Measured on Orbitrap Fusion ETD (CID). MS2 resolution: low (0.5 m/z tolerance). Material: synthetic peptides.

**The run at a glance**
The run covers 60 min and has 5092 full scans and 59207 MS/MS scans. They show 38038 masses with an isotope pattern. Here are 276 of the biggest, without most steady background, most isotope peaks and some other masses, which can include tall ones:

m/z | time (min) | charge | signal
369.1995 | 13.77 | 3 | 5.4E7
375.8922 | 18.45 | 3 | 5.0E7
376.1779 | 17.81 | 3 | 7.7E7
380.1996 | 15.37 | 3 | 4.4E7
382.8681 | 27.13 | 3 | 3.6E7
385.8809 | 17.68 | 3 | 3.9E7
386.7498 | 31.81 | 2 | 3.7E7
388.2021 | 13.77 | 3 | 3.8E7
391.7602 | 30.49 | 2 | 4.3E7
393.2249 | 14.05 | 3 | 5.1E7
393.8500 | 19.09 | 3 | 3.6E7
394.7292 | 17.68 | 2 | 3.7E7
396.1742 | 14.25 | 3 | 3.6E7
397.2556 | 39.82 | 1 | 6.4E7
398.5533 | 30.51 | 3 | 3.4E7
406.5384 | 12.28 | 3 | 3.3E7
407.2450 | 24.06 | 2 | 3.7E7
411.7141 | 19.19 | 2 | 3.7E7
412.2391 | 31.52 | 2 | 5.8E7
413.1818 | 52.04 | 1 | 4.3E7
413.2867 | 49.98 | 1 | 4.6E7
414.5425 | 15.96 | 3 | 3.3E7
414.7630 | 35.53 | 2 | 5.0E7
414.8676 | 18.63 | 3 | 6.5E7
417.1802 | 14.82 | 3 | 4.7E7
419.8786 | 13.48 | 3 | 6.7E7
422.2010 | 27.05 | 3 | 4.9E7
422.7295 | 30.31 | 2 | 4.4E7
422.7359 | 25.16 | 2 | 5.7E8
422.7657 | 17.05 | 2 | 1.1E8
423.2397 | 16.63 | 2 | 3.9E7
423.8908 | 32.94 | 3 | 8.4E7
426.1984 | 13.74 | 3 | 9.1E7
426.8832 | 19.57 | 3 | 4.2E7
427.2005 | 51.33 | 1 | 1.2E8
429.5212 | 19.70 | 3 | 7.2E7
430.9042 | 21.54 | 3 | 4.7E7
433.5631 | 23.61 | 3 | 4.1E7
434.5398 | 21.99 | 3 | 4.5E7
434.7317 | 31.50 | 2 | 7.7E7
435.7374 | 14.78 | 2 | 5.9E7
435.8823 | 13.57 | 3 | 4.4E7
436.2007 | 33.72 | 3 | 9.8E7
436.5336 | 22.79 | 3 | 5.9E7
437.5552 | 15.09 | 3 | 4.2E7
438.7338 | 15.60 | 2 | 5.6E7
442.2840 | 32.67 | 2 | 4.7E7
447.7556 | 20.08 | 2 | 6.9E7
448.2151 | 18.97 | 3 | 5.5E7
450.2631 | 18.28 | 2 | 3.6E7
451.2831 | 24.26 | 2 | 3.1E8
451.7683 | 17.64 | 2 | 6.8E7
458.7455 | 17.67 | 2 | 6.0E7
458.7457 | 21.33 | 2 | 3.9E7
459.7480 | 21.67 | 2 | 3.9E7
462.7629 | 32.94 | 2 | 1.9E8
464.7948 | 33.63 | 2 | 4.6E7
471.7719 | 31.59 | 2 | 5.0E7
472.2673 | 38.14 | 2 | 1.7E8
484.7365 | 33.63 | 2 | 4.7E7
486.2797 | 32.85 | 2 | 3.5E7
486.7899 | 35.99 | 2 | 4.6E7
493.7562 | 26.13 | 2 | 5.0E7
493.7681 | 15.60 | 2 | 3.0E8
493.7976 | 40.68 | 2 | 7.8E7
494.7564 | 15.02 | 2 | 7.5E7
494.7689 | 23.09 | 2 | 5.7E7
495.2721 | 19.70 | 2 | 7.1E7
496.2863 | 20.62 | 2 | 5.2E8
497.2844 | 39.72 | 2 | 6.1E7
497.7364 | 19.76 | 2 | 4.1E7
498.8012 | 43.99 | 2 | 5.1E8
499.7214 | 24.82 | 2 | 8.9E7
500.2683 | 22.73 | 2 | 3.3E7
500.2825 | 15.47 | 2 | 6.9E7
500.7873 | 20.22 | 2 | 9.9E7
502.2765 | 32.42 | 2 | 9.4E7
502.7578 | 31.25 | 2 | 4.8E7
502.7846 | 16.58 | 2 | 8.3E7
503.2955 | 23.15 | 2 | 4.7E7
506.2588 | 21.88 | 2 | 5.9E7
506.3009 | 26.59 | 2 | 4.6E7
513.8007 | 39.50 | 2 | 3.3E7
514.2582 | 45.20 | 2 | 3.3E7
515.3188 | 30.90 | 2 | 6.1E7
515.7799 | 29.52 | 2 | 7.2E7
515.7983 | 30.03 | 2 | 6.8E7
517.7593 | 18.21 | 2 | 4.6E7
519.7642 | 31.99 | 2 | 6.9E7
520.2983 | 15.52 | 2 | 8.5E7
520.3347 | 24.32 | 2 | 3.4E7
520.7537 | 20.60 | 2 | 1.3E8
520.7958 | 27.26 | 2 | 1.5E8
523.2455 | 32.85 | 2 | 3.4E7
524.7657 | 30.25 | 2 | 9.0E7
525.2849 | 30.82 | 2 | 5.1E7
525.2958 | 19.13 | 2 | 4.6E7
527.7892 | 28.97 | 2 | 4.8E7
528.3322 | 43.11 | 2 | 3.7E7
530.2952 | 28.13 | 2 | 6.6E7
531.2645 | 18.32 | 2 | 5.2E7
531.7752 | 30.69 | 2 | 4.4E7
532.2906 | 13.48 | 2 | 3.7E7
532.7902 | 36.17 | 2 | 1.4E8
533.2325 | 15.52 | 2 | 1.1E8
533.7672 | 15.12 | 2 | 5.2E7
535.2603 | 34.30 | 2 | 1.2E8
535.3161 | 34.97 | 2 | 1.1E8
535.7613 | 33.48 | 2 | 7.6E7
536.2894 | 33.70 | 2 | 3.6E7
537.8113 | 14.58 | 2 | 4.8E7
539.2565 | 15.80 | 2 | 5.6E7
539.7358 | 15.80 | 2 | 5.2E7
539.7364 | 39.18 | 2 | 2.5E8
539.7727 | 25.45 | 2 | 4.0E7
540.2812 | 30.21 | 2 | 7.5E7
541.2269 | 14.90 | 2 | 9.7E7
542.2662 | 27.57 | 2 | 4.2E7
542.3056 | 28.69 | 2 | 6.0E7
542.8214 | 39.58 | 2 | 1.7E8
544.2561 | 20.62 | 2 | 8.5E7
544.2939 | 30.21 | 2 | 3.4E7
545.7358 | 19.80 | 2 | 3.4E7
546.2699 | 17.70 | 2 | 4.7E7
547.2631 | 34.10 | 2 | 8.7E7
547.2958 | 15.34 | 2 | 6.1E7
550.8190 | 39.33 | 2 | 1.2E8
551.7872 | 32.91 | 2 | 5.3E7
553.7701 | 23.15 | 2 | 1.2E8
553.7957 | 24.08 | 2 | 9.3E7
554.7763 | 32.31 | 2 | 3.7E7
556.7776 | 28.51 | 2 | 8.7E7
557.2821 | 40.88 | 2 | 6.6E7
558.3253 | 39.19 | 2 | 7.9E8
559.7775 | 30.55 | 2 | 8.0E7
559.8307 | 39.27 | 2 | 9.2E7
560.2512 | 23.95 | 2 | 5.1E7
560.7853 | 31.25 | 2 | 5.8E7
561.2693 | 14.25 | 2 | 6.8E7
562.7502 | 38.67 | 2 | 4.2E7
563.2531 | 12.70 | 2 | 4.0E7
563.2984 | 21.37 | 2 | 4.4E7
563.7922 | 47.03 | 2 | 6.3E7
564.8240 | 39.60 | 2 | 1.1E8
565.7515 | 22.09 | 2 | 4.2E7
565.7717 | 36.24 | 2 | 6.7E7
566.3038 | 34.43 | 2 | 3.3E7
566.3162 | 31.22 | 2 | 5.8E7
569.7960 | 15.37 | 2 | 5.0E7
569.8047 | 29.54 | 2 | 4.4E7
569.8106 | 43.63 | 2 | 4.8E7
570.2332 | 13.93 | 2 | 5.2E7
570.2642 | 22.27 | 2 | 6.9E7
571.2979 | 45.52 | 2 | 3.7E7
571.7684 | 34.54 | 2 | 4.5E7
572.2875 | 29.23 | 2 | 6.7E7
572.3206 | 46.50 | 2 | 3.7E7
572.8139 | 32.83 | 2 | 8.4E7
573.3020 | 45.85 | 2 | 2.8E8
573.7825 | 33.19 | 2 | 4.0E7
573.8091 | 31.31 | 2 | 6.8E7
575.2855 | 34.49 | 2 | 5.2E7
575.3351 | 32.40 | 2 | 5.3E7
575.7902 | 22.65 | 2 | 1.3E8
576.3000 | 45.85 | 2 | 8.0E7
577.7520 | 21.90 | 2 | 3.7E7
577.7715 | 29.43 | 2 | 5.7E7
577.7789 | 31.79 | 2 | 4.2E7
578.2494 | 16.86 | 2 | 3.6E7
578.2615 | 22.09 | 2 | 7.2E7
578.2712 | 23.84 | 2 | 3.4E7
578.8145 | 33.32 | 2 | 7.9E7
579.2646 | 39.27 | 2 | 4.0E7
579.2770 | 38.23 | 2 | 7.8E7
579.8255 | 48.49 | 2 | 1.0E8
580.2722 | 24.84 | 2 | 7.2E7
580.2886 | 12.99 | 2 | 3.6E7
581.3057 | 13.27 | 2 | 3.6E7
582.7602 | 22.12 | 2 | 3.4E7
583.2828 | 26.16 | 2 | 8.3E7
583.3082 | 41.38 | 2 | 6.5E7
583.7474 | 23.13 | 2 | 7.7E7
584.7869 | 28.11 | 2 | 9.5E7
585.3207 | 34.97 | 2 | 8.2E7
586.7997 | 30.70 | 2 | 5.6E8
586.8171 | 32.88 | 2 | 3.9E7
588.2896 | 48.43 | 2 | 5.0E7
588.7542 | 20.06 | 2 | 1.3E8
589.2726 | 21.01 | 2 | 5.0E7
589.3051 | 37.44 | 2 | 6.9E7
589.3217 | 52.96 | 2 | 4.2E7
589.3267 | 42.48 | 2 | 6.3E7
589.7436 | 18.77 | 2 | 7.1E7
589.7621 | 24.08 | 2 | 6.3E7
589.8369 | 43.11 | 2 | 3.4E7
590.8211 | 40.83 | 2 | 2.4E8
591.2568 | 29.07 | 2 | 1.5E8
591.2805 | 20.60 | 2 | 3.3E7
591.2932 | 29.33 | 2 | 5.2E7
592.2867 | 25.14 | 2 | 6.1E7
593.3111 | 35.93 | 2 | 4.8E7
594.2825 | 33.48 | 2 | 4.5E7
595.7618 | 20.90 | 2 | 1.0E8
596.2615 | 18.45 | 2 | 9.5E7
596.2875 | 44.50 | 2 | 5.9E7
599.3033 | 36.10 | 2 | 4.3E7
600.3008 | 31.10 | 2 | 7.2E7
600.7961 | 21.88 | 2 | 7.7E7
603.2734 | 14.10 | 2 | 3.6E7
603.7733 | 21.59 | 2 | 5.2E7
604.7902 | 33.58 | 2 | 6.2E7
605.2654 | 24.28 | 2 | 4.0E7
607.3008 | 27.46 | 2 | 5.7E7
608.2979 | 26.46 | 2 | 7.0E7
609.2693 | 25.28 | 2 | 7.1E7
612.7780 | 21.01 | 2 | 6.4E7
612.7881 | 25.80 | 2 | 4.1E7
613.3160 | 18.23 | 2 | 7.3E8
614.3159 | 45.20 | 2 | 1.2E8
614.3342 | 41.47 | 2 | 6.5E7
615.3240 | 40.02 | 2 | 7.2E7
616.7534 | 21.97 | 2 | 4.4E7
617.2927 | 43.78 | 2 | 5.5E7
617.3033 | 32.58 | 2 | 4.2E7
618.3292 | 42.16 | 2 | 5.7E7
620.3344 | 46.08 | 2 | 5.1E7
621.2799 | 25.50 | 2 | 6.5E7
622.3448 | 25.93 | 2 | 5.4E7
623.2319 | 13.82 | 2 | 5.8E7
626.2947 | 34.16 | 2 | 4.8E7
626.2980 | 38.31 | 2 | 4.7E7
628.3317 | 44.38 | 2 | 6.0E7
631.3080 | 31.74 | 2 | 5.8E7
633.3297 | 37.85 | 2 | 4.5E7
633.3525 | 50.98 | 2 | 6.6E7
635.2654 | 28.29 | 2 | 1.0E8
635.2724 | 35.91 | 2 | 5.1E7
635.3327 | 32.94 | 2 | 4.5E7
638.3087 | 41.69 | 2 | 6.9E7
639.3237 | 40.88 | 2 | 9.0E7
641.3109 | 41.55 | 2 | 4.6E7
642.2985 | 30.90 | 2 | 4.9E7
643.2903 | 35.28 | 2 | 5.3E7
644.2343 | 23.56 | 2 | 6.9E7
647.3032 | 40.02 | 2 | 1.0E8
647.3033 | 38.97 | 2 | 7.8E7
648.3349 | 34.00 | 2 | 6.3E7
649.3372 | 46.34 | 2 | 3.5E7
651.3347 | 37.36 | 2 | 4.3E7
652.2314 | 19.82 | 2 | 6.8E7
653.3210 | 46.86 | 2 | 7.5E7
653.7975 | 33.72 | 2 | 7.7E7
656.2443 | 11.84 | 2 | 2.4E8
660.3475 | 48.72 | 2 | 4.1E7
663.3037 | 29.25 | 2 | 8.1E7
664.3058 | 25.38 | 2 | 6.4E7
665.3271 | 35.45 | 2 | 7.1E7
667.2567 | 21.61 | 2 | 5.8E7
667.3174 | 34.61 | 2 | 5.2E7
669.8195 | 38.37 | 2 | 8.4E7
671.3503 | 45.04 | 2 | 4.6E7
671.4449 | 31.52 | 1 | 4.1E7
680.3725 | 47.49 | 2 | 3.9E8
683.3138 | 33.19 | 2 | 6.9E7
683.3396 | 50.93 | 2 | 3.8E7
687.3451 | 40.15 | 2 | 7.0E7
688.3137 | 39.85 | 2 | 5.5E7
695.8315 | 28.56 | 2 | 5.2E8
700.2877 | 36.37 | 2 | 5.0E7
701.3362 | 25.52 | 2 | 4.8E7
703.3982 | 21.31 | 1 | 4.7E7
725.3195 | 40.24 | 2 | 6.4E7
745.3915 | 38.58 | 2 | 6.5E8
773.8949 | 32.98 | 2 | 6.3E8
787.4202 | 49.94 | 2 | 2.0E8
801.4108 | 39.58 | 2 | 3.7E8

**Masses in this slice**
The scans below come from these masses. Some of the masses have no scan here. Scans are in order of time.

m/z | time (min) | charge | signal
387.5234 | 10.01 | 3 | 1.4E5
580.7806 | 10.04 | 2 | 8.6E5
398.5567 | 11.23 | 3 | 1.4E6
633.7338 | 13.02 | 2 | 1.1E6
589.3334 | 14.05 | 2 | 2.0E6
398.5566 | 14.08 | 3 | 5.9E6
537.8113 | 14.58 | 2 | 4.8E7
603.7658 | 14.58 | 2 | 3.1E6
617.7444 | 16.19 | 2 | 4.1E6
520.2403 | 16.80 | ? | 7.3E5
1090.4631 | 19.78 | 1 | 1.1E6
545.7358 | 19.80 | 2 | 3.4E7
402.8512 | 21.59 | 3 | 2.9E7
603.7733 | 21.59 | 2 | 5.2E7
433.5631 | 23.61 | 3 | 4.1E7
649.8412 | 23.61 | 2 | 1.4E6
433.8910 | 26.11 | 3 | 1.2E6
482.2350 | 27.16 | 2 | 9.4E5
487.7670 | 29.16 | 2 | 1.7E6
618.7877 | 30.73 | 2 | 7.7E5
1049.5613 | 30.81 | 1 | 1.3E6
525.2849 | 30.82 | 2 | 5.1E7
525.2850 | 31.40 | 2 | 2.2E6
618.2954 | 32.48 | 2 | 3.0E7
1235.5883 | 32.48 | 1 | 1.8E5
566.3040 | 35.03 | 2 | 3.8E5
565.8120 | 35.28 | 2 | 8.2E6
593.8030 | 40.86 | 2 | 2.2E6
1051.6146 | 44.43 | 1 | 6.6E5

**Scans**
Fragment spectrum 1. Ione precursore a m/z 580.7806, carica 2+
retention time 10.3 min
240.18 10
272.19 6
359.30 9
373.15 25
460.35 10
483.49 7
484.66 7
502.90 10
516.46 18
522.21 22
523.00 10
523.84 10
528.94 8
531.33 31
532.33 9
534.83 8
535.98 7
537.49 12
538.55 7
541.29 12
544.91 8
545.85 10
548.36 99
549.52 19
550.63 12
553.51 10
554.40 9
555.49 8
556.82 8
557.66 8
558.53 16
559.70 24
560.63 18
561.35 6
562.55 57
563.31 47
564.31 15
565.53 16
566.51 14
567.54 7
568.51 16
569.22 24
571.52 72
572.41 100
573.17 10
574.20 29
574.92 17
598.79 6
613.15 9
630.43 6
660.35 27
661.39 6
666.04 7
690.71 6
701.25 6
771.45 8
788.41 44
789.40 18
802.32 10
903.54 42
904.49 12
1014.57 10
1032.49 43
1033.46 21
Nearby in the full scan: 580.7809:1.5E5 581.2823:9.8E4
Assignments:
272.19 y2
359.30 y3
460.35 y4
531.33 y5
660.35 y6
788.41 y7
903.54 y8
1032.49 y9
373.15 b3
630.43 b5
701.25 b6
802.32 b7
240.18 b2-H2O
571.52 prec-H2O²⁺
532.33 y5 iso1
661.39 y6 iso1
789.40 y7 iso1
904.49 y8 iso1
1033.46 y9 iso1
Likeliest peptide: KEDQEATSPR
P(correct): 0.99

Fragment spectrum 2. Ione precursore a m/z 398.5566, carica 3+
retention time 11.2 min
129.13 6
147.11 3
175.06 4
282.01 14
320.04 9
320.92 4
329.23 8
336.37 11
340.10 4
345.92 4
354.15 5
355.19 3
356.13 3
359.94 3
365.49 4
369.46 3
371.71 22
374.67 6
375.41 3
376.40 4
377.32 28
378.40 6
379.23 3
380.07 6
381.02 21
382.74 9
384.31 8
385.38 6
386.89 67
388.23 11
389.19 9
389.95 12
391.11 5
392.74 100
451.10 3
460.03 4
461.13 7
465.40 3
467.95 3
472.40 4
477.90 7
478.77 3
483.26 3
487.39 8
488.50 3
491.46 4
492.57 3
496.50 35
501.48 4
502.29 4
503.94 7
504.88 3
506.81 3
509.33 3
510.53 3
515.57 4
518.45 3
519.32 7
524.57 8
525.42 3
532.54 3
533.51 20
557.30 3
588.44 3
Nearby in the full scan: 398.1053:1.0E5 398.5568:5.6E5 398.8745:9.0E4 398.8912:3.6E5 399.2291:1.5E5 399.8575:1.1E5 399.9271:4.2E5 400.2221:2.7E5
Assignments:
147.11 y1
388.23 y3
487.39 y4
588.44 y5
533.51 y9²⁺
519.32 b4
392.74 prec-H2O³⁺
488.50 y4 iso1
Likeliest peptide: KM[Oxidation]DKSTVLQK
P(correct): 0.99

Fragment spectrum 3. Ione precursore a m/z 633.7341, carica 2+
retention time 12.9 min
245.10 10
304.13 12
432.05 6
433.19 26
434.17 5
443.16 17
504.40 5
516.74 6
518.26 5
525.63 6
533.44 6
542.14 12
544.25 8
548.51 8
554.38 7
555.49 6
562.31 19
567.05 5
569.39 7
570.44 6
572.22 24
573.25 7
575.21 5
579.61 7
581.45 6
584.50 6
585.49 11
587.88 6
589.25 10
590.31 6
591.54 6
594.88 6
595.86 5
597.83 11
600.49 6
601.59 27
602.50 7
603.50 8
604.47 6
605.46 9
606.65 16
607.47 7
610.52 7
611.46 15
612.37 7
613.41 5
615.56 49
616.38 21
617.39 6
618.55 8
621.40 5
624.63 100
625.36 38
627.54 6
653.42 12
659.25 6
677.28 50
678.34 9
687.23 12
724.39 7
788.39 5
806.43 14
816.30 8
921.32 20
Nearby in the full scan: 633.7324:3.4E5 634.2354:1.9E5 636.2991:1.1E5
Assignments:
304.13 y2
433.19 y3
562.31 y4
677.28 y5
806.43 y6
921.32 y7
544.25 y4-H2O
659.25 y5-H2O
788.39 y6-H2O
443.16 b4-H2O
572.22 b5-H2O
687.23 b6-H2O
816.30 b7-H2O
624.63 prec-H2O²⁺
434.17 y3 iso1
573.25 b5-H2O iso1
678.34 y5 iso1
Likeliest peptide: ESEDEDEEER
P(correct): 0.99

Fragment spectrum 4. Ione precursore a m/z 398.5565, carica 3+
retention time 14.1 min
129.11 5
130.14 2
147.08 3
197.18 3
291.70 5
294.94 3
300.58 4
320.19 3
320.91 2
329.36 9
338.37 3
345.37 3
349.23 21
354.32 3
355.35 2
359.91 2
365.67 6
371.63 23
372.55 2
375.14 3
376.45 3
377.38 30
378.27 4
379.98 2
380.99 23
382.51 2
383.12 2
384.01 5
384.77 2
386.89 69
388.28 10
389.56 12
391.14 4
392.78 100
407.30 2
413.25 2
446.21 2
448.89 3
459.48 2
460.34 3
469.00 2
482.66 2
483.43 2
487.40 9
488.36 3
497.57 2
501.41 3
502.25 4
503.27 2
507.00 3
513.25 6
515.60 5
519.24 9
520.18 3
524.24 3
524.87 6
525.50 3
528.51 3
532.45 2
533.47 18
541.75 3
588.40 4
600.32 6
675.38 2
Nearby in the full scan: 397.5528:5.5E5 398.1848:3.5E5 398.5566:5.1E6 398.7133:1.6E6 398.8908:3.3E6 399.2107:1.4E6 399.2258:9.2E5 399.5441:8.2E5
Same precursor as scan 2, but 3 min later. Shared peaks include that scan's b4, y1, y3, y4, y5 and y9²⁺.
Assignments:
147.08 y1
388.28 y3
487.40 y4
588.40 y5
675.38 y6
533.47 y9²⁺
391.14 b3
519.24 b4
329.36 y6-H2O²⁺
502.25 b4-NH3
392.78 prec-H2O³⁺
488.36 y4 iso1
520.18 b4 iso1
Likeliest peptide: KM[Oxidation]DKSTVLQK
P(correct): 0.99

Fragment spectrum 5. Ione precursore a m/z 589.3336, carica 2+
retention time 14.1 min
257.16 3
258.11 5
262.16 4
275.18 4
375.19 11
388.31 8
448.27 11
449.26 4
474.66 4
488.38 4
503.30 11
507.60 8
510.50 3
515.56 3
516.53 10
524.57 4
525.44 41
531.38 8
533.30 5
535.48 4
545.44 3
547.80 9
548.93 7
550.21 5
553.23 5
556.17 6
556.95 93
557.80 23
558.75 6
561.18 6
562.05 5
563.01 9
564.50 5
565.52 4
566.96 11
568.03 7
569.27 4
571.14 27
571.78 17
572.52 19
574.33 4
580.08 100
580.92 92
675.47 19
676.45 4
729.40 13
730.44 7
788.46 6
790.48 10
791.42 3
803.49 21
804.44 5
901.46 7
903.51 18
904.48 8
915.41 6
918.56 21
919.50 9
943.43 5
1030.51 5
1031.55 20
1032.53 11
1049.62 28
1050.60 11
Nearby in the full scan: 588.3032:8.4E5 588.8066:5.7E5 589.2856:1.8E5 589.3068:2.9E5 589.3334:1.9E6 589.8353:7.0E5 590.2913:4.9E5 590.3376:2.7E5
Relative to scan 4, the neutral mass is about 16.00 Da lighter. The peaks in common include that scan's y3 and y6. Moved by the same mass, divided by the ion's charge: scan 4's b3 to 375.19, b4 to 503.30, y9²⁺ to 525.44.
Assignments:
275.18 y2
388.31 y3
675.47 y6
803.49 y7
918.56 y8
1049.62 y9
525.44 y9²⁺
375.19 b3
503.30 b4
790.48 b7
903.51 b8
1031.55 b9
257.16 y2-H2O
258.11 y2-NH3
901.46 y8-NH3
516.53 b9²⁺ or y9-H2O²⁺
580.08 prec-H2O²⁺
676.45 y6 iso1
791.42 b7 iso1
804.44 y7 iso1
904.48 b8 iso1
919.50 y8 iso1
1050.60 y9 iso1
Likeliest peptide: KMDKSTVLQK
P(correct): 0.99

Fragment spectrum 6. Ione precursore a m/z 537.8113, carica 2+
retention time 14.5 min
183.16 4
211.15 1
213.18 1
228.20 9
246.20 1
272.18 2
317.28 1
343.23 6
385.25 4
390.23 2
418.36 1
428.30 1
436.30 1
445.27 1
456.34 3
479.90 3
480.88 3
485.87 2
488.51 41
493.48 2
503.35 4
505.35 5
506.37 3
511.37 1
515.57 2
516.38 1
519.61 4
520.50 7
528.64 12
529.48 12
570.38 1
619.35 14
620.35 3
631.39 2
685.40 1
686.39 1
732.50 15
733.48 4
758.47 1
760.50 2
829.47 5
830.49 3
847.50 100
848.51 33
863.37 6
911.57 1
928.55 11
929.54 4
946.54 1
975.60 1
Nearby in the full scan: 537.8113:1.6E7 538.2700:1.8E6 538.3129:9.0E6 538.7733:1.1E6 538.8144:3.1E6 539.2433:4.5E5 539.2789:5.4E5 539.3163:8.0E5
Assignments:
246.20 y2
317.28 y3
505.35 y5
619.35 y6
732.50 y7
847.50 y8
488.51 y9²⁺
228.20 b2
343.23 b3
456.34 b4
570.38 b5
758.47 b7
928.55 b9
528.64 prec-H2O²⁺
620.35 y6 iso1
733.48 y7 iso1
848.51 y8 iso1
929.54 b9 iso1
Likeliest peptide: VKDINSTAVK
P(correct): 0.99

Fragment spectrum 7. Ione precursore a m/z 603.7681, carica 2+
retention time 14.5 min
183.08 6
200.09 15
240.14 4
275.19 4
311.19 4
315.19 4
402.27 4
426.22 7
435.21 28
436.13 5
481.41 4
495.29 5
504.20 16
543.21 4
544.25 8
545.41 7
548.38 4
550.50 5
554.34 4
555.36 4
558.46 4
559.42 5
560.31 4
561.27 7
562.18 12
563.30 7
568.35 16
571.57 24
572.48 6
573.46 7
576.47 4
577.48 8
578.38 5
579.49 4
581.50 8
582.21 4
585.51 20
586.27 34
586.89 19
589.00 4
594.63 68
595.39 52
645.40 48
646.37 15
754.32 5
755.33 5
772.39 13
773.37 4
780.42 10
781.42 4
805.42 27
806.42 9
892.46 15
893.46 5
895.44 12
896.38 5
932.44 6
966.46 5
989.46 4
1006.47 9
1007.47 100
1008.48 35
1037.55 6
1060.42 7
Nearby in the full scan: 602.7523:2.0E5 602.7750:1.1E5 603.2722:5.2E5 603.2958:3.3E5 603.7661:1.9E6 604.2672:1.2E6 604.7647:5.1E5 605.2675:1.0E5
Assignments:
275.19 y2
435.21 y3
548.38 y4
645.40 y5
805.42 y6
892.46 y7
1007.47 y8
504.20 y8²⁺
568.35 y9²⁺
200.09 b2
315.19 b3
402.27 b4
562.18 b5
772.39 b7
932.44 b8
1060.42 b9
989.46 y8-H2O
183.08 b2-NH3
544.25 b5-H2O
754.32 b7-H2O
755.33 b7-NH3
594.63 prec-H2O²⁺
436.13 y3 iso1
646.37 y5 iso1
773.37 b7 iso1
806.42 y6 iso1
893.46 y7 iso1
1008.48 y8 iso1
Likeliest peptide: AQN[Deamidated]SC[Carbamidomethyl]PIC[Carbamidomethyl]QK
P(correct): 0.99

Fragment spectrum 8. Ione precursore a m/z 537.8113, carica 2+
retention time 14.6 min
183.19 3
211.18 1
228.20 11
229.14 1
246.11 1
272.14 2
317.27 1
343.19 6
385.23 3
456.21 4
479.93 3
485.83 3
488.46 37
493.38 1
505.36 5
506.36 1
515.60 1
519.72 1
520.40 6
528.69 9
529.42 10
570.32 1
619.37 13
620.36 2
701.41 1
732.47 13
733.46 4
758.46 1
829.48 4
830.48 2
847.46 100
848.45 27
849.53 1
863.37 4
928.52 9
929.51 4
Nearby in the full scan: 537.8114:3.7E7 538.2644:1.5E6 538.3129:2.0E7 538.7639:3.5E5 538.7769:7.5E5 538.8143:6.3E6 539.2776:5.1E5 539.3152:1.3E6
Same precursor as scan 6 and at about the same time. The peaks in common include scan 6's b7, b9, y3, y5, y6, y7, y8 and y9²⁺.
Assignments:
317.27 y3
505.36 y5
619.37 y6
732.47 y7
847.46 y8
488.46 y9²⁺
228.20 b2
343.19 b3
456.21 b4
570.32 b5
758.46 b7
928.52 b9
211.18 b2-NH3
528.69 prec-H2O²⁺
506.36 y5 iso1
620.36 y6 iso1
733.46 y7 iso1
848.45 y8 iso1
929.51 b9 iso1
Likeliest peptide: VKDINSTAVK
P(correct): 0.99

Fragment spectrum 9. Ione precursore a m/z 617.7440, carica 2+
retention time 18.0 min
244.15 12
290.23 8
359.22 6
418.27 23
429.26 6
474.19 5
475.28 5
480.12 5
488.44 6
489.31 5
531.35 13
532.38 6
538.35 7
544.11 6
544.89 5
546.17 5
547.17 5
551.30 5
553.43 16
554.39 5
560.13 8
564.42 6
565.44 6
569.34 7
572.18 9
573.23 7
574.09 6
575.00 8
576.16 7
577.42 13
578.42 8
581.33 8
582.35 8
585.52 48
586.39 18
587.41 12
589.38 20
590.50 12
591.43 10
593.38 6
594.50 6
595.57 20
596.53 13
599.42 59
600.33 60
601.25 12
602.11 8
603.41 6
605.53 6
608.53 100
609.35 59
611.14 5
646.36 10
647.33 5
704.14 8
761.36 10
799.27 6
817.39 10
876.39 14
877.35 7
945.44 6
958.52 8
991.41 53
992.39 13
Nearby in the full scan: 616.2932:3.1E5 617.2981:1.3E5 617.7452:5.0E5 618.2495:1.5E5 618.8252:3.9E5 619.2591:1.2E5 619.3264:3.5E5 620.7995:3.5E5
Assignments:
290.23 y2
418.27 y3
531.35 y4
646.36 y5
761.36 y6
876.39 y7
991.41 y8
244.15 b2
359.22 b3
474.19 b4
704.14 b6
817.39 b7
945.44 b8
572.18 b5-NH3
799.27 b7-H2O
608.53 prec-H2O²⁺
532.38 y4 iso1
647.33 y5 iso1
877.35 y7 iso1
992.39 y8 iso1
Likeliest peptide: DQDDDDIQDR
P(correct): 0.99

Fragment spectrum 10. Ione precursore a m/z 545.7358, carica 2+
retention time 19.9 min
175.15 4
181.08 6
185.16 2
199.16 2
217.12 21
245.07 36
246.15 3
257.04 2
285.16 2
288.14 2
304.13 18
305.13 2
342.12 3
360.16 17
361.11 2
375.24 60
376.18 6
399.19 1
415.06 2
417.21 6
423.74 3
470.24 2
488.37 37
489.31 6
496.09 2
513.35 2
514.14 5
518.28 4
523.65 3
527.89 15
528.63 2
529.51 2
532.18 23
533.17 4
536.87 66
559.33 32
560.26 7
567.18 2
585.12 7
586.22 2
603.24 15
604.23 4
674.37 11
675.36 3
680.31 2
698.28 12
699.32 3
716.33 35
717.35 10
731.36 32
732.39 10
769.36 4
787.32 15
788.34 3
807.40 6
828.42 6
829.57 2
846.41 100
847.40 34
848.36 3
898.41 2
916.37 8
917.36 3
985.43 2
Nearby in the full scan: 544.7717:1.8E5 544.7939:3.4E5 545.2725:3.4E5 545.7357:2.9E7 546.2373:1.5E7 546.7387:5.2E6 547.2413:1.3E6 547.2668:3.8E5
Assignments:
175.15 y1
304.13 y2
375.24 y3
559.33 y5
674.37 y6
731.36 y7
846.41 y8
423.74 y8²⁺
245.07 b2
360.16 b3
417.21 b4
532.18 b5
603.24 b6
716.33 b7
787.32 b8
916.37 b9
828.42 y8-H2O
342.12 b3-H2O
399.19 b4-H2O
514.14 b5-H2O
585.12 b6-H2O
698.28 b7-H2O
769.36 b8-H2O
898.41 b9-H2O
217.12 a2
488.37 y4 or y9²⁺
536.87 prec-H2O²⁺
361.11 b3 iso1
376.18 y3 iso1
533.17 b5 iso1
560.26 y5 iso1
586.22 b6-H2O iso1
604.23 b6 iso1
675.36 y6 iso1
699.32 b7-H2O iso1
717.35 b7 iso1
732.39 y7 iso1
788.34 b8 iso1
829.57 y8-H2O iso1
847.40 y8 iso1
917.36 b9 iso1
Likeliest peptide: DEDGDALAER
P(correct): 0.99

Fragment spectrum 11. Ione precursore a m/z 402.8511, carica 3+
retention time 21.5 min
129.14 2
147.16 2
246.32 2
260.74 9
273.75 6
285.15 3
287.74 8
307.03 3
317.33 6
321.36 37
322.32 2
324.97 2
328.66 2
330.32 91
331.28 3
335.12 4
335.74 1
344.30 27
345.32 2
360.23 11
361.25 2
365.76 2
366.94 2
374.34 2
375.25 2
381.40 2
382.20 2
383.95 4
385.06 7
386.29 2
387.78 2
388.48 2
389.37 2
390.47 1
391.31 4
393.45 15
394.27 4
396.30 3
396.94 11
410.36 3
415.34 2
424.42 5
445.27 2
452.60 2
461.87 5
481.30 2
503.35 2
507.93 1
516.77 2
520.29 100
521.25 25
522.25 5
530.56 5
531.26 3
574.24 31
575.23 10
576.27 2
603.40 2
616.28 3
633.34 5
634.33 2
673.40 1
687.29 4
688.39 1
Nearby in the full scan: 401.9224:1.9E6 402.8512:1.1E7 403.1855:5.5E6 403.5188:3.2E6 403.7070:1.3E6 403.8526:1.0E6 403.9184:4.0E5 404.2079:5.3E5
Assignments:
147.16 y1
360.23 y3
520.29 y4
260.74 y4²⁺
633.34 y5
317.33 y5²⁺
461.87 y7²⁺
285.15 b2
574.24 b4
287.74 b4²⁺
687.29 b5
344.30 b5²⁺
481.30 b7²⁺
396.94 prec-H2O³⁺
361.25 y3 iso1
521.25 y4 iso1
575.23 b4 iso1
634.33 y5 iso1
688.39 b5 iso1
Likeliest peptide: FHC[Carbamidomethyl]EIC[Carbamidomethyl]NVK
P(correct): 0.99

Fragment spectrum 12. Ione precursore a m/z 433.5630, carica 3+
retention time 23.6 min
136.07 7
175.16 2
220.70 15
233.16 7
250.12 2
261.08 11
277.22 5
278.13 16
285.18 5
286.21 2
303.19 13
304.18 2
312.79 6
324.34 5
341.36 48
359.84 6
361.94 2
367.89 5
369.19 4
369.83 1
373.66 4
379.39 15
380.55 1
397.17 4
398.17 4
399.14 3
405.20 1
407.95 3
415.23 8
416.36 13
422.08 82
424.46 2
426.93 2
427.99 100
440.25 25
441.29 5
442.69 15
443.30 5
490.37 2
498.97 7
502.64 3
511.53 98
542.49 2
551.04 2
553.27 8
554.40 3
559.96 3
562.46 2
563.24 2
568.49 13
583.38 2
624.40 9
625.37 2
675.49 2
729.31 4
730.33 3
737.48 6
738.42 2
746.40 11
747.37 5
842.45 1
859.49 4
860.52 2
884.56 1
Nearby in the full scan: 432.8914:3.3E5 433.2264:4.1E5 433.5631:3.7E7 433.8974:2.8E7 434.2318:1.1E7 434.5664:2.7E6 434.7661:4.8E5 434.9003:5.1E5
Assignments:
175.16 y1
303.19 y2
440.25 y3
220.70 y3²⁺
553.27 y4
277.22 y4²⁺
624.40 y5
312.79 y5²⁺
737.48 y6
884.56 y7
442.69 y7²⁺
511.53 y8²⁺
341.36 y8³⁺
568.49 y9²⁺
379.39 y9³⁺
278.13 b2
415.23 b3
675.49 b5
746.40 b6
859.49 b7
498.97 b8²⁺
285.18 y2-H2O
261.08 b2-NH3
397.17 b3-H2O
398.17 b3-NH3
427.99 prec-H2O³⁺
441.29 y3 iso1
554.40 y4 iso1
625.37 y5 iso1
738.42 y6 iso1
747.37 b6 iso1
860.52 b7 iso1
Likeliest peptide: YNHFLAIHQR
P(correct): 0.99

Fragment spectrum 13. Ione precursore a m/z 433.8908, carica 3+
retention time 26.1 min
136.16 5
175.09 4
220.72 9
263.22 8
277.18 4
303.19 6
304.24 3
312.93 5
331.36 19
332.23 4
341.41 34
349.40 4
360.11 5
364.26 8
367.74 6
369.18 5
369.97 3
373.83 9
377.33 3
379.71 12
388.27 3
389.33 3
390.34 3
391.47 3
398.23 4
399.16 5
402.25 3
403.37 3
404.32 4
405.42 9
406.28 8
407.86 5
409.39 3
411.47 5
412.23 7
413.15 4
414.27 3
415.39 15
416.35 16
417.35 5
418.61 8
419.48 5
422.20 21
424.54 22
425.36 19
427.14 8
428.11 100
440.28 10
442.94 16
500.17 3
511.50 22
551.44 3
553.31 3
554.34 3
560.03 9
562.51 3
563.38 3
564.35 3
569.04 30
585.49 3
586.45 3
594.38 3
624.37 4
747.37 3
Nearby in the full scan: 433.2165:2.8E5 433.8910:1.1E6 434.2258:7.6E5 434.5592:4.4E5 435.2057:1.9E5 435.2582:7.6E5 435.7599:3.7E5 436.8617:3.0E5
Against scan 12, the neutral mass is about 0.98 Da heavier. The peaks in common include scan 12's y3, y3²⁺, y4, y5, y7²⁺, y8²⁺, y8³⁺ and y9³⁺.
Assignments:
175.09 y1
303.19 y2
440.28 y3
220.72 y3²⁺
553.31 y4
624.37 y5
442.94 y7²⁺
511.50 y8²⁺
341.41 y8³⁺
569.04 y9²⁺
379.71 y9³⁺
416.35 b3
747.37 b6
388.27 a3
428.11 prec-H2O³⁺
417.35 b3 iso1
Likeliest peptide: YN[Deamidated]HFLAIHQR
P(correct): 0.95

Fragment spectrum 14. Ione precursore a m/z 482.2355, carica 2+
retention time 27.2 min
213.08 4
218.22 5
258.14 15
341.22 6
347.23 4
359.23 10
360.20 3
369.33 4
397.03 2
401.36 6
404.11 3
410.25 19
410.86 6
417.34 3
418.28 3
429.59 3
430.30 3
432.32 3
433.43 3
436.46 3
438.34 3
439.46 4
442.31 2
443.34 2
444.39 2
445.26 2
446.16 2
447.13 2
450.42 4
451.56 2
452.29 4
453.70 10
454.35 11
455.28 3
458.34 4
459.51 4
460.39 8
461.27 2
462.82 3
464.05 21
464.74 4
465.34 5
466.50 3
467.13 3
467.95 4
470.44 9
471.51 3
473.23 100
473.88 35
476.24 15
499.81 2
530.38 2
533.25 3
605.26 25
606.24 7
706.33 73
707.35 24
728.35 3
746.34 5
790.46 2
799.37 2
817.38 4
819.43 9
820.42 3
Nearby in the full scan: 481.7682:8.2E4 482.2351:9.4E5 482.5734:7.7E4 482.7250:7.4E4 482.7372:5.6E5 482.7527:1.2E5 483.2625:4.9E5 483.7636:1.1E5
Assignments:
218.22 y2
347.23 y3
476.24 y4
605.26 y5
706.33 y6
819.43 y7
410.25 y7²⁺
258.14 b3
359.23 b4
746.34 b7
817.38 b8
458.34 y4-H2O
341.22 b4-H2O
728.35 b7-H2O
799.37 b8-H2O
473.23 prec-H2O²⁺
360.20 b4 iso1
606.24 y5 iso1
707.35 y6 iso1
820.42 y7 iso1
Likeliest peptide: SGLTEEEAK
P(correct): 0.99

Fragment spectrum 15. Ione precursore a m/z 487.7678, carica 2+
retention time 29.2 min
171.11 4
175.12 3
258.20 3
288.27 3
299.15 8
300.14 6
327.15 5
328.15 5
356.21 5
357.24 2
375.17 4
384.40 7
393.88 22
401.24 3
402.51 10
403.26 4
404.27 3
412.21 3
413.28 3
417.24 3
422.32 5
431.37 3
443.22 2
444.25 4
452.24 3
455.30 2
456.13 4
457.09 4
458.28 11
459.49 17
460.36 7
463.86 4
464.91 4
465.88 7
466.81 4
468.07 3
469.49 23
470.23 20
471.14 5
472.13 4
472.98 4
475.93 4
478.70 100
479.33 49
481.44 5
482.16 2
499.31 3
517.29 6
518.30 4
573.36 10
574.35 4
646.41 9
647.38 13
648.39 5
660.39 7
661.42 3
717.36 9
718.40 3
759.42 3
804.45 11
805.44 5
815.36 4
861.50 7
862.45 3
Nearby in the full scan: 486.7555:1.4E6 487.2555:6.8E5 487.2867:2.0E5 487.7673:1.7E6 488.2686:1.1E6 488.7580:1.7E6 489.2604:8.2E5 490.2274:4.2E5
Assignments:
175.12 y1
288.27 y2
401.24 y3
458.28 y4
573.36 y5
660.39 y6
717.36 y7
804.45 y8
861.50 y9
171.11 b2
258.20 b3
517.29 b6
393.88 y8-H2O²⁺
499.31 b6-H2O
478.70 prec-H2O²⁺
661.42 y6 iso1
718.40 y7 iso1
805.44 y8 iso1
862.45 y9 iso1
Likeliest peptide: LGSGSN[Deamidated]GLLR
P(correct): 0.98

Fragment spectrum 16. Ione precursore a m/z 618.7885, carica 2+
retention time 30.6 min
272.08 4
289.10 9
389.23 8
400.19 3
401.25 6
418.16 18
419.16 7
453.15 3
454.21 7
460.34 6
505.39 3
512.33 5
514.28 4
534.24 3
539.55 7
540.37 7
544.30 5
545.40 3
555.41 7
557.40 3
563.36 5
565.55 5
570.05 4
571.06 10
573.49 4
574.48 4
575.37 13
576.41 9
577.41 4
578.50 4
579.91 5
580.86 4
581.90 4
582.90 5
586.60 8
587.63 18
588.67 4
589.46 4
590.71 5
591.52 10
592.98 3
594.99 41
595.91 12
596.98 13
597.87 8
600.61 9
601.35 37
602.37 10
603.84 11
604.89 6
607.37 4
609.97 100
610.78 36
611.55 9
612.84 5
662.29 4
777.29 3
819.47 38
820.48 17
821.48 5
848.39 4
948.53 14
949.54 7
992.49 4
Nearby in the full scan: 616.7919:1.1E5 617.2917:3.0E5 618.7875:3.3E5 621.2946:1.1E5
Assignments:
389.23 y3
460.34 y4
575.37 y5
819.47 y7
948.53 y8
289.10 b2
418.16 b3
662.29 b5
777.29 b6
848.39 b7
557.40 y5-H2O
272.08 b2-NH3
400.19 b3-H2O
609.97 prec-H2O²⁺
419.16 b3 iso1
820.48 y7 iso1
949.54 y8 iso1
Likeliest peptide: C[Carbamidomethyl]QEPFN[Deamidated]ALTR
P(correct): 0.98

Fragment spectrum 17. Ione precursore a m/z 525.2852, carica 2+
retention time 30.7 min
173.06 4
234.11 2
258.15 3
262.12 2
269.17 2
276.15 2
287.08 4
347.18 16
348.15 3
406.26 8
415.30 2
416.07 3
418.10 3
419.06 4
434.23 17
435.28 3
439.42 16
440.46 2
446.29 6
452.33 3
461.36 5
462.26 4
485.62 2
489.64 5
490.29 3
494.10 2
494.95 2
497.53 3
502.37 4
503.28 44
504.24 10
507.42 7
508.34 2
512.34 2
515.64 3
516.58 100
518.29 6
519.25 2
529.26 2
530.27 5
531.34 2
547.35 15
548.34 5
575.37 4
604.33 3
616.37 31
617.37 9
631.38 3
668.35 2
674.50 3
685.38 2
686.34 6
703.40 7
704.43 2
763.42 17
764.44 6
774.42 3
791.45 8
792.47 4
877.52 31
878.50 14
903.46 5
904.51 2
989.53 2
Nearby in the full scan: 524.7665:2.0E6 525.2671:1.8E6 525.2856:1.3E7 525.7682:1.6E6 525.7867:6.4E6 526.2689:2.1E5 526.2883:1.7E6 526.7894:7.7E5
Assignments:
276.15 y2
347.18 y3
446.29 y4
503.28 y5
616.37 y6
763.42 y7
877.52 y8
439.42 y8²⁺
173.06 b2
287.08 b3
434.23 b4
547.35 b5
604.33 b6
703.40 b7
774.42 b8
903.46 b9
258.15 y2-H2O
269.17 b3-H2O
529.26 b5-H2O
530.27 b5-NH3
685.38 b7-H2O
686.34 b7-NH3
406.26 a4
516.58 prec-H2O²⁺
435.28 b4 iso1
504.24 y5 iso1
531.34 b5-NH3 iso1
548.34 b5 iso1
617.37 y6 iso1
704.43 b7 iso1
764.44 y7 iso1
878.50 y8 iso1
904.51 b9 iso1
Likeliest peptide: ATNFIGVAEK
P(correct): 0.99

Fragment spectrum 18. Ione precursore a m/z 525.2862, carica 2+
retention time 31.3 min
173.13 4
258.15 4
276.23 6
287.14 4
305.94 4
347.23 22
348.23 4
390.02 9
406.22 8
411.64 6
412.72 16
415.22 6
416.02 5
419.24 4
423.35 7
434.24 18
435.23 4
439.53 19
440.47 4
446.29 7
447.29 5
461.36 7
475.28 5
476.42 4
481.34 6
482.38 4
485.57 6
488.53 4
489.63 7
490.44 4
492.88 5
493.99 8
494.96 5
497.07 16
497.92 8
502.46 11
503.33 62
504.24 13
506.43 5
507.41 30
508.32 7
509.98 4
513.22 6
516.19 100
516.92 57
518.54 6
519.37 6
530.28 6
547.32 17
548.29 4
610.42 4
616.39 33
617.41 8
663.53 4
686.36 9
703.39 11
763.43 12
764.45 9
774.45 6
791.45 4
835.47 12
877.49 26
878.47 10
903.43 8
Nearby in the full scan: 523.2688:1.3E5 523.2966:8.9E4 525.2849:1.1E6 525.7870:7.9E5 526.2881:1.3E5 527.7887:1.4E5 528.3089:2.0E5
The same precursor as scan 17. The peaks in common include that scan's y2, y3, y4, y5, y6, y7, y8 and y8²⁺.
Assignments:
276.23 y2
347.23 y3
446.29 y4
503.33 y5
616.39 y6
763.43 y7
877.49 y8
439.53 y8²⁺
173.13 b2
287.14 b3
434.24 b4
547.32 b5
703.39 b7
774.45 b8
903.43 b9
258.15 y2-H2O
530.28 b5-NH3
686.36 b7-NH3
406.22 a4
516.19 prec-H2O²⁺
435.23 b4 iso1
504.24 y5 iso1
548.29 b5 iso1
617.41 y6 iso1
878.47 y8 iso1
Likeliest peptide: ATNFIGVAEK
P(correct): 0.99

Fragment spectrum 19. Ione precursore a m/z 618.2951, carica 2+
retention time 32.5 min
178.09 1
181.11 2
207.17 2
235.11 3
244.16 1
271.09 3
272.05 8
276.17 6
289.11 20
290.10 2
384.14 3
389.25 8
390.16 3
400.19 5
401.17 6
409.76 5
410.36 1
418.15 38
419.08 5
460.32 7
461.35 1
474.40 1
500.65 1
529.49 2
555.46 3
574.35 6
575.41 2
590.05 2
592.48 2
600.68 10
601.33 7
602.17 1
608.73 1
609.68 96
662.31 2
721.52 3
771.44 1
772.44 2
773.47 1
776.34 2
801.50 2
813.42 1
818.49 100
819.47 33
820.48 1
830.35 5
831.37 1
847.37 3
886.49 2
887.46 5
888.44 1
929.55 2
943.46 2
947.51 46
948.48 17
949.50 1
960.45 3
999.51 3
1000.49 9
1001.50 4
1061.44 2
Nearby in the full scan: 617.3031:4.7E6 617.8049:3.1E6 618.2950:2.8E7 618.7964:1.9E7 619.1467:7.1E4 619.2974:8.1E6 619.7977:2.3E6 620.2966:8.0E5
Compared with scan 16, this peptide measures about 0.99 Da lighter. Shared peaks include that scan's b2, b3, b5, y3 and y4.
Assignments:
276.17 y2
389.25 y3
460.32 y4
574.35 y5
721.52 y6
818.49 y7
409.76 y7²⁺
947.51 y8
289.11 b2
418.15 b3
662.31 b5
776.34 b6
847.37 b7
960.45 b8
271.09 b2-H2O
272.05 b2-NH3
400.19 b3-H2O
401.17 b3-NH3
830.35 b7-NH3
943.46 b8-NH3
609.68 prec-H2O²⁺
419.08 b3 iso1
461.35 y4 iso1
575.41 y5 iso1
819.47 y7 iso1
831.37 b7-NH3 iso1
948.48 y8 iso1
Likeliest peptide: C[Carbamidomethyl]QEPFNALTR
P(correct): 0.99

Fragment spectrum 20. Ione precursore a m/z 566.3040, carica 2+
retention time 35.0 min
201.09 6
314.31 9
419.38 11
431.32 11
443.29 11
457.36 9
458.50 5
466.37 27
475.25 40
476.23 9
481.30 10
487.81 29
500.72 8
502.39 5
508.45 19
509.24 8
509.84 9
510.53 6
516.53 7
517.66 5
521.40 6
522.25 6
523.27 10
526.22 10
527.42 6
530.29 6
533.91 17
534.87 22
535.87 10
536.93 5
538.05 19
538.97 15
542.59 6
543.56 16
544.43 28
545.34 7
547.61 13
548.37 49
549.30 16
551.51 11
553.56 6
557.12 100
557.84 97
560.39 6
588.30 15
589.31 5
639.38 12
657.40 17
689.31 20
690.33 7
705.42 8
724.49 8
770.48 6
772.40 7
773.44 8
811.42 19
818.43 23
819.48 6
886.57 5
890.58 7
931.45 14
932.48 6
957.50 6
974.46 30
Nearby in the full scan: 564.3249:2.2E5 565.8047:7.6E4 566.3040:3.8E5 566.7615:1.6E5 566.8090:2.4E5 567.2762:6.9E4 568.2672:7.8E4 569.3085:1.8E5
Assignments:
475.25 y4
588.30 y5
689.31 y6
818.43 y7
931.45 y8
466.37 y8²⁺
201.09 b2
314.31 b3
443.29 b4
544.43 b5
657.40 b6
772.40 b7
957.50 b9
526.22 b5-H2O
639.38 b6-H2O
811.42 b8-H2O
557.12 prec-H2O²⁺
476.23 y4 iso1
545.34 b5 iso1
589.31 y5 iso1
690.33 y6 iso1
819.48 y7 iso1
932.48 y8 iso1
Likeliest peptide: SLLETLN[Deamidated]GQR
P(correct): 0.95

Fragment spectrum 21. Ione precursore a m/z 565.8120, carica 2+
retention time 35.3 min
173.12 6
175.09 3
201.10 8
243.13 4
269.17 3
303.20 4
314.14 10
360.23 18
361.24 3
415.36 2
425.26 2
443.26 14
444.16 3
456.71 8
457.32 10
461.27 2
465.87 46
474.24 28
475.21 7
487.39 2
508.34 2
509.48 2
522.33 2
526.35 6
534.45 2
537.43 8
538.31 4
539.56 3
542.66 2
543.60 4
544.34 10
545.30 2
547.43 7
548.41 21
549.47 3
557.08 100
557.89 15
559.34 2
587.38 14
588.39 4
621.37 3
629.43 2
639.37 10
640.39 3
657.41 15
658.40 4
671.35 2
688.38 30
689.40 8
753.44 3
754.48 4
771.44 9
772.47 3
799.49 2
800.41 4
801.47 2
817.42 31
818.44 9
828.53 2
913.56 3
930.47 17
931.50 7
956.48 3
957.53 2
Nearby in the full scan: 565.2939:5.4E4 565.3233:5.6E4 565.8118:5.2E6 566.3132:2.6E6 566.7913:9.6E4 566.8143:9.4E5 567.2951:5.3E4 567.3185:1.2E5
Relative to scan 20, the neutral mass is about 0.98 Da lighter. Shared peaks include scan 20's b2, b3, b4, b5 and b6.
Assignments:
175.09 y1
303.20 y2
360.23 y3
474.24 y4
587.38 y5
688.38 y6
817.42 y7
930.47 y8
465.87 y8²⁺
201.10 b2
314.14 b3
443.26 b4
544.34 b5
657.41 b6
771.44 b7
828.53 b8
956.48 b9
671.35 y6-NH3
913.56 y8-NH3
425.26 b4-H2O
526.35 b5-H2O
639.37 b6-H2O
753.44 b7-H2O
754.48 b7-NH3
173.12 a2
557.08 prec-H2O²⁺
361.24 y3 iso1
444.16 b4 iso1
475.21 y4 iso1
545.30 b5 iso1
588.39 y5 iso1
640.39 b6-H2O iso1
658.40 b6 iso1
689.40 y6 iso1
772.47 b7 iso1
818.44 y7 iso1
931.50 y8 iso1
957.53 b9 iso1
Likeliest peptide: SLLETLNGQR
P(correct): 0.99

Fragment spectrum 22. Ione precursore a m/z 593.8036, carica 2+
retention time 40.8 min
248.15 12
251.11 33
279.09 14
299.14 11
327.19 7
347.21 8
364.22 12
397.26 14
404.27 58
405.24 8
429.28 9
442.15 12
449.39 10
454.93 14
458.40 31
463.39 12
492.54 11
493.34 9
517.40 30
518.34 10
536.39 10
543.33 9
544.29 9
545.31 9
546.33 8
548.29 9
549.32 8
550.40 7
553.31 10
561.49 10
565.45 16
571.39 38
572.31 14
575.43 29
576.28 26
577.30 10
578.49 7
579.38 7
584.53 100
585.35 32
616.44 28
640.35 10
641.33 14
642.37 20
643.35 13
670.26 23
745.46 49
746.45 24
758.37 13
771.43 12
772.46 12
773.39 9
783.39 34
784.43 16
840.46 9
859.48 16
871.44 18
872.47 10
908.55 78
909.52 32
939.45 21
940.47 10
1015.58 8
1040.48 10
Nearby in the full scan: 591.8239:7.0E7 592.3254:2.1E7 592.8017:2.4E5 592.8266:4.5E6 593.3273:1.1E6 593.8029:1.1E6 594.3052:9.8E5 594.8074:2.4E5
Assignments:
248.15 y2
347.21 y3
404.27 y4
517.40 y5
616.44 y6
745.46 y7
908.55 y8
454.93 y8²⁺
536.39 y9²⁺
279.09 b2
442.15 b3
571.39 b4
670.26 b5
783.39 b6
840.46 b7
939.45 b8
1040.48 b9
553.31 b4-H2O
251.11 a2
543.33 a4
584.53 prec-H2O²⁺
405.24 y4 iso1
518.34 y5 iso1
572.31 b4 iso1
746.45 y7 iso1
784.43 b6 iso1
909.52 y8 iso1
940.47 b8 iso1
Likeliest peptide: N[Deamidated]YYEVLGVTK
P(correct): 0.99

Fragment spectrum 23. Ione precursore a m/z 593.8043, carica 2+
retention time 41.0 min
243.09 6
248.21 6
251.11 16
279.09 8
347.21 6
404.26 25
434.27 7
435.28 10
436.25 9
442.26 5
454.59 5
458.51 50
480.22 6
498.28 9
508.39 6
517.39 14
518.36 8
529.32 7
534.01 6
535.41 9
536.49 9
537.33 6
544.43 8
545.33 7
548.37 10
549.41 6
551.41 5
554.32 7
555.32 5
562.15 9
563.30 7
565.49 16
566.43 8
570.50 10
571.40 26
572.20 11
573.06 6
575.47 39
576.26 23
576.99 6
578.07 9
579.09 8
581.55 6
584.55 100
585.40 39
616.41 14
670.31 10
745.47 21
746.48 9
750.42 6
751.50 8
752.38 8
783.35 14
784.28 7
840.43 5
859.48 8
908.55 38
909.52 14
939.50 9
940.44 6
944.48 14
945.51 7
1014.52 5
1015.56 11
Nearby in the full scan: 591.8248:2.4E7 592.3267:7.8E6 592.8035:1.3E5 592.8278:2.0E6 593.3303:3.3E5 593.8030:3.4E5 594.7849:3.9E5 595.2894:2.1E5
The same precursor as scan 22 and at about the same time. Shared peaks include that scan's y2, y3, y4, y5, y6, y7, y8 and y9²⁺.
Assignments:
248.21 y2
347.21 y3
404.26 y4
517.39 y5
616.41 y6
745.47 y7
908.55 y8
536.49 y9²⁺
279.09 b2
442.26 b3
670.31 b5
783.35 b6
840.43 b7
939.50 b8
554.32 b4-NH3
251.11 a2
584.55 prec-H2O²⁺
746.48 y7 iso1
784.28 b6 iso1
909.52 y8 iso1
940.44 b8 iso1
Likeliest peptide: N[Deamidated]YYEVLGVTK
P(correct): 0.98

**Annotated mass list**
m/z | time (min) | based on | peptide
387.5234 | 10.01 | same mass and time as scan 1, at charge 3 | KEDQEATSPR
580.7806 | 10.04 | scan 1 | KEDQEATSPR
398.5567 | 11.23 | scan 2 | KM[Oxidation]DKSTVLQK
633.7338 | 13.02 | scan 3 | ESEDEDEEER
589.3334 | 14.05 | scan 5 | KMDKSTVLQK
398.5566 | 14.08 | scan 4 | KM[Oxidation]DKSTVLQK
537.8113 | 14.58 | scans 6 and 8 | VKDINSTAVK
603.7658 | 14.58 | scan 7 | AQN[Deamidated]SC[Carbamidomethyl]PIC[Carbamidomethyl]QK
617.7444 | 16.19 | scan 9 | DQDDDDIQDR
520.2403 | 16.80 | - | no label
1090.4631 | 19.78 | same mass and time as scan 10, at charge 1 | DEDGDALAER
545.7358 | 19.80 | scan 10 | DEDGDALAER
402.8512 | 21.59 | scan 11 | FHC[Carbamidomethyl]EIC[Carbamidomethyl]NVK
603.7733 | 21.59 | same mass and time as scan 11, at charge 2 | FHC[Carbamidomethyl]EIC[Carbamidomethyl]NVK
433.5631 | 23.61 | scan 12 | YNHFLAIHQR
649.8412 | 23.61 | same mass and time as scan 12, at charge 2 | YNHFLAIHQR
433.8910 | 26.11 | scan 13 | YN[Deamidated]HFLAIHQR
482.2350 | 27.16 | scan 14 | SGLTEEEAK
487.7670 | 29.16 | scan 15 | LGSGSN[Deamidated]GLLR
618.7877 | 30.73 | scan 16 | C[Carbamidomethyl]QEPFN[Deamidated]ALTR
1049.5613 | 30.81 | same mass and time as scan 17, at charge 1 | ATNFIGVAEK
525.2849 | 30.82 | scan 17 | ATNFIGVAEK
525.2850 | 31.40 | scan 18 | ATNFIGVAEK
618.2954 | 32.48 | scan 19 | C[Carbamidomethyl]QEPFNALTR
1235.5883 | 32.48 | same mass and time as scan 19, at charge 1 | C[Carbamidomethyl]QEPFNALTR
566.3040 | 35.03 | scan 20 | SLLETLN[Deamidated]GQR
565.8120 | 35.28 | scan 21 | SLLETLNGQR
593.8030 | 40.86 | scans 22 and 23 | N[Deamidated]YYEVLGVTK
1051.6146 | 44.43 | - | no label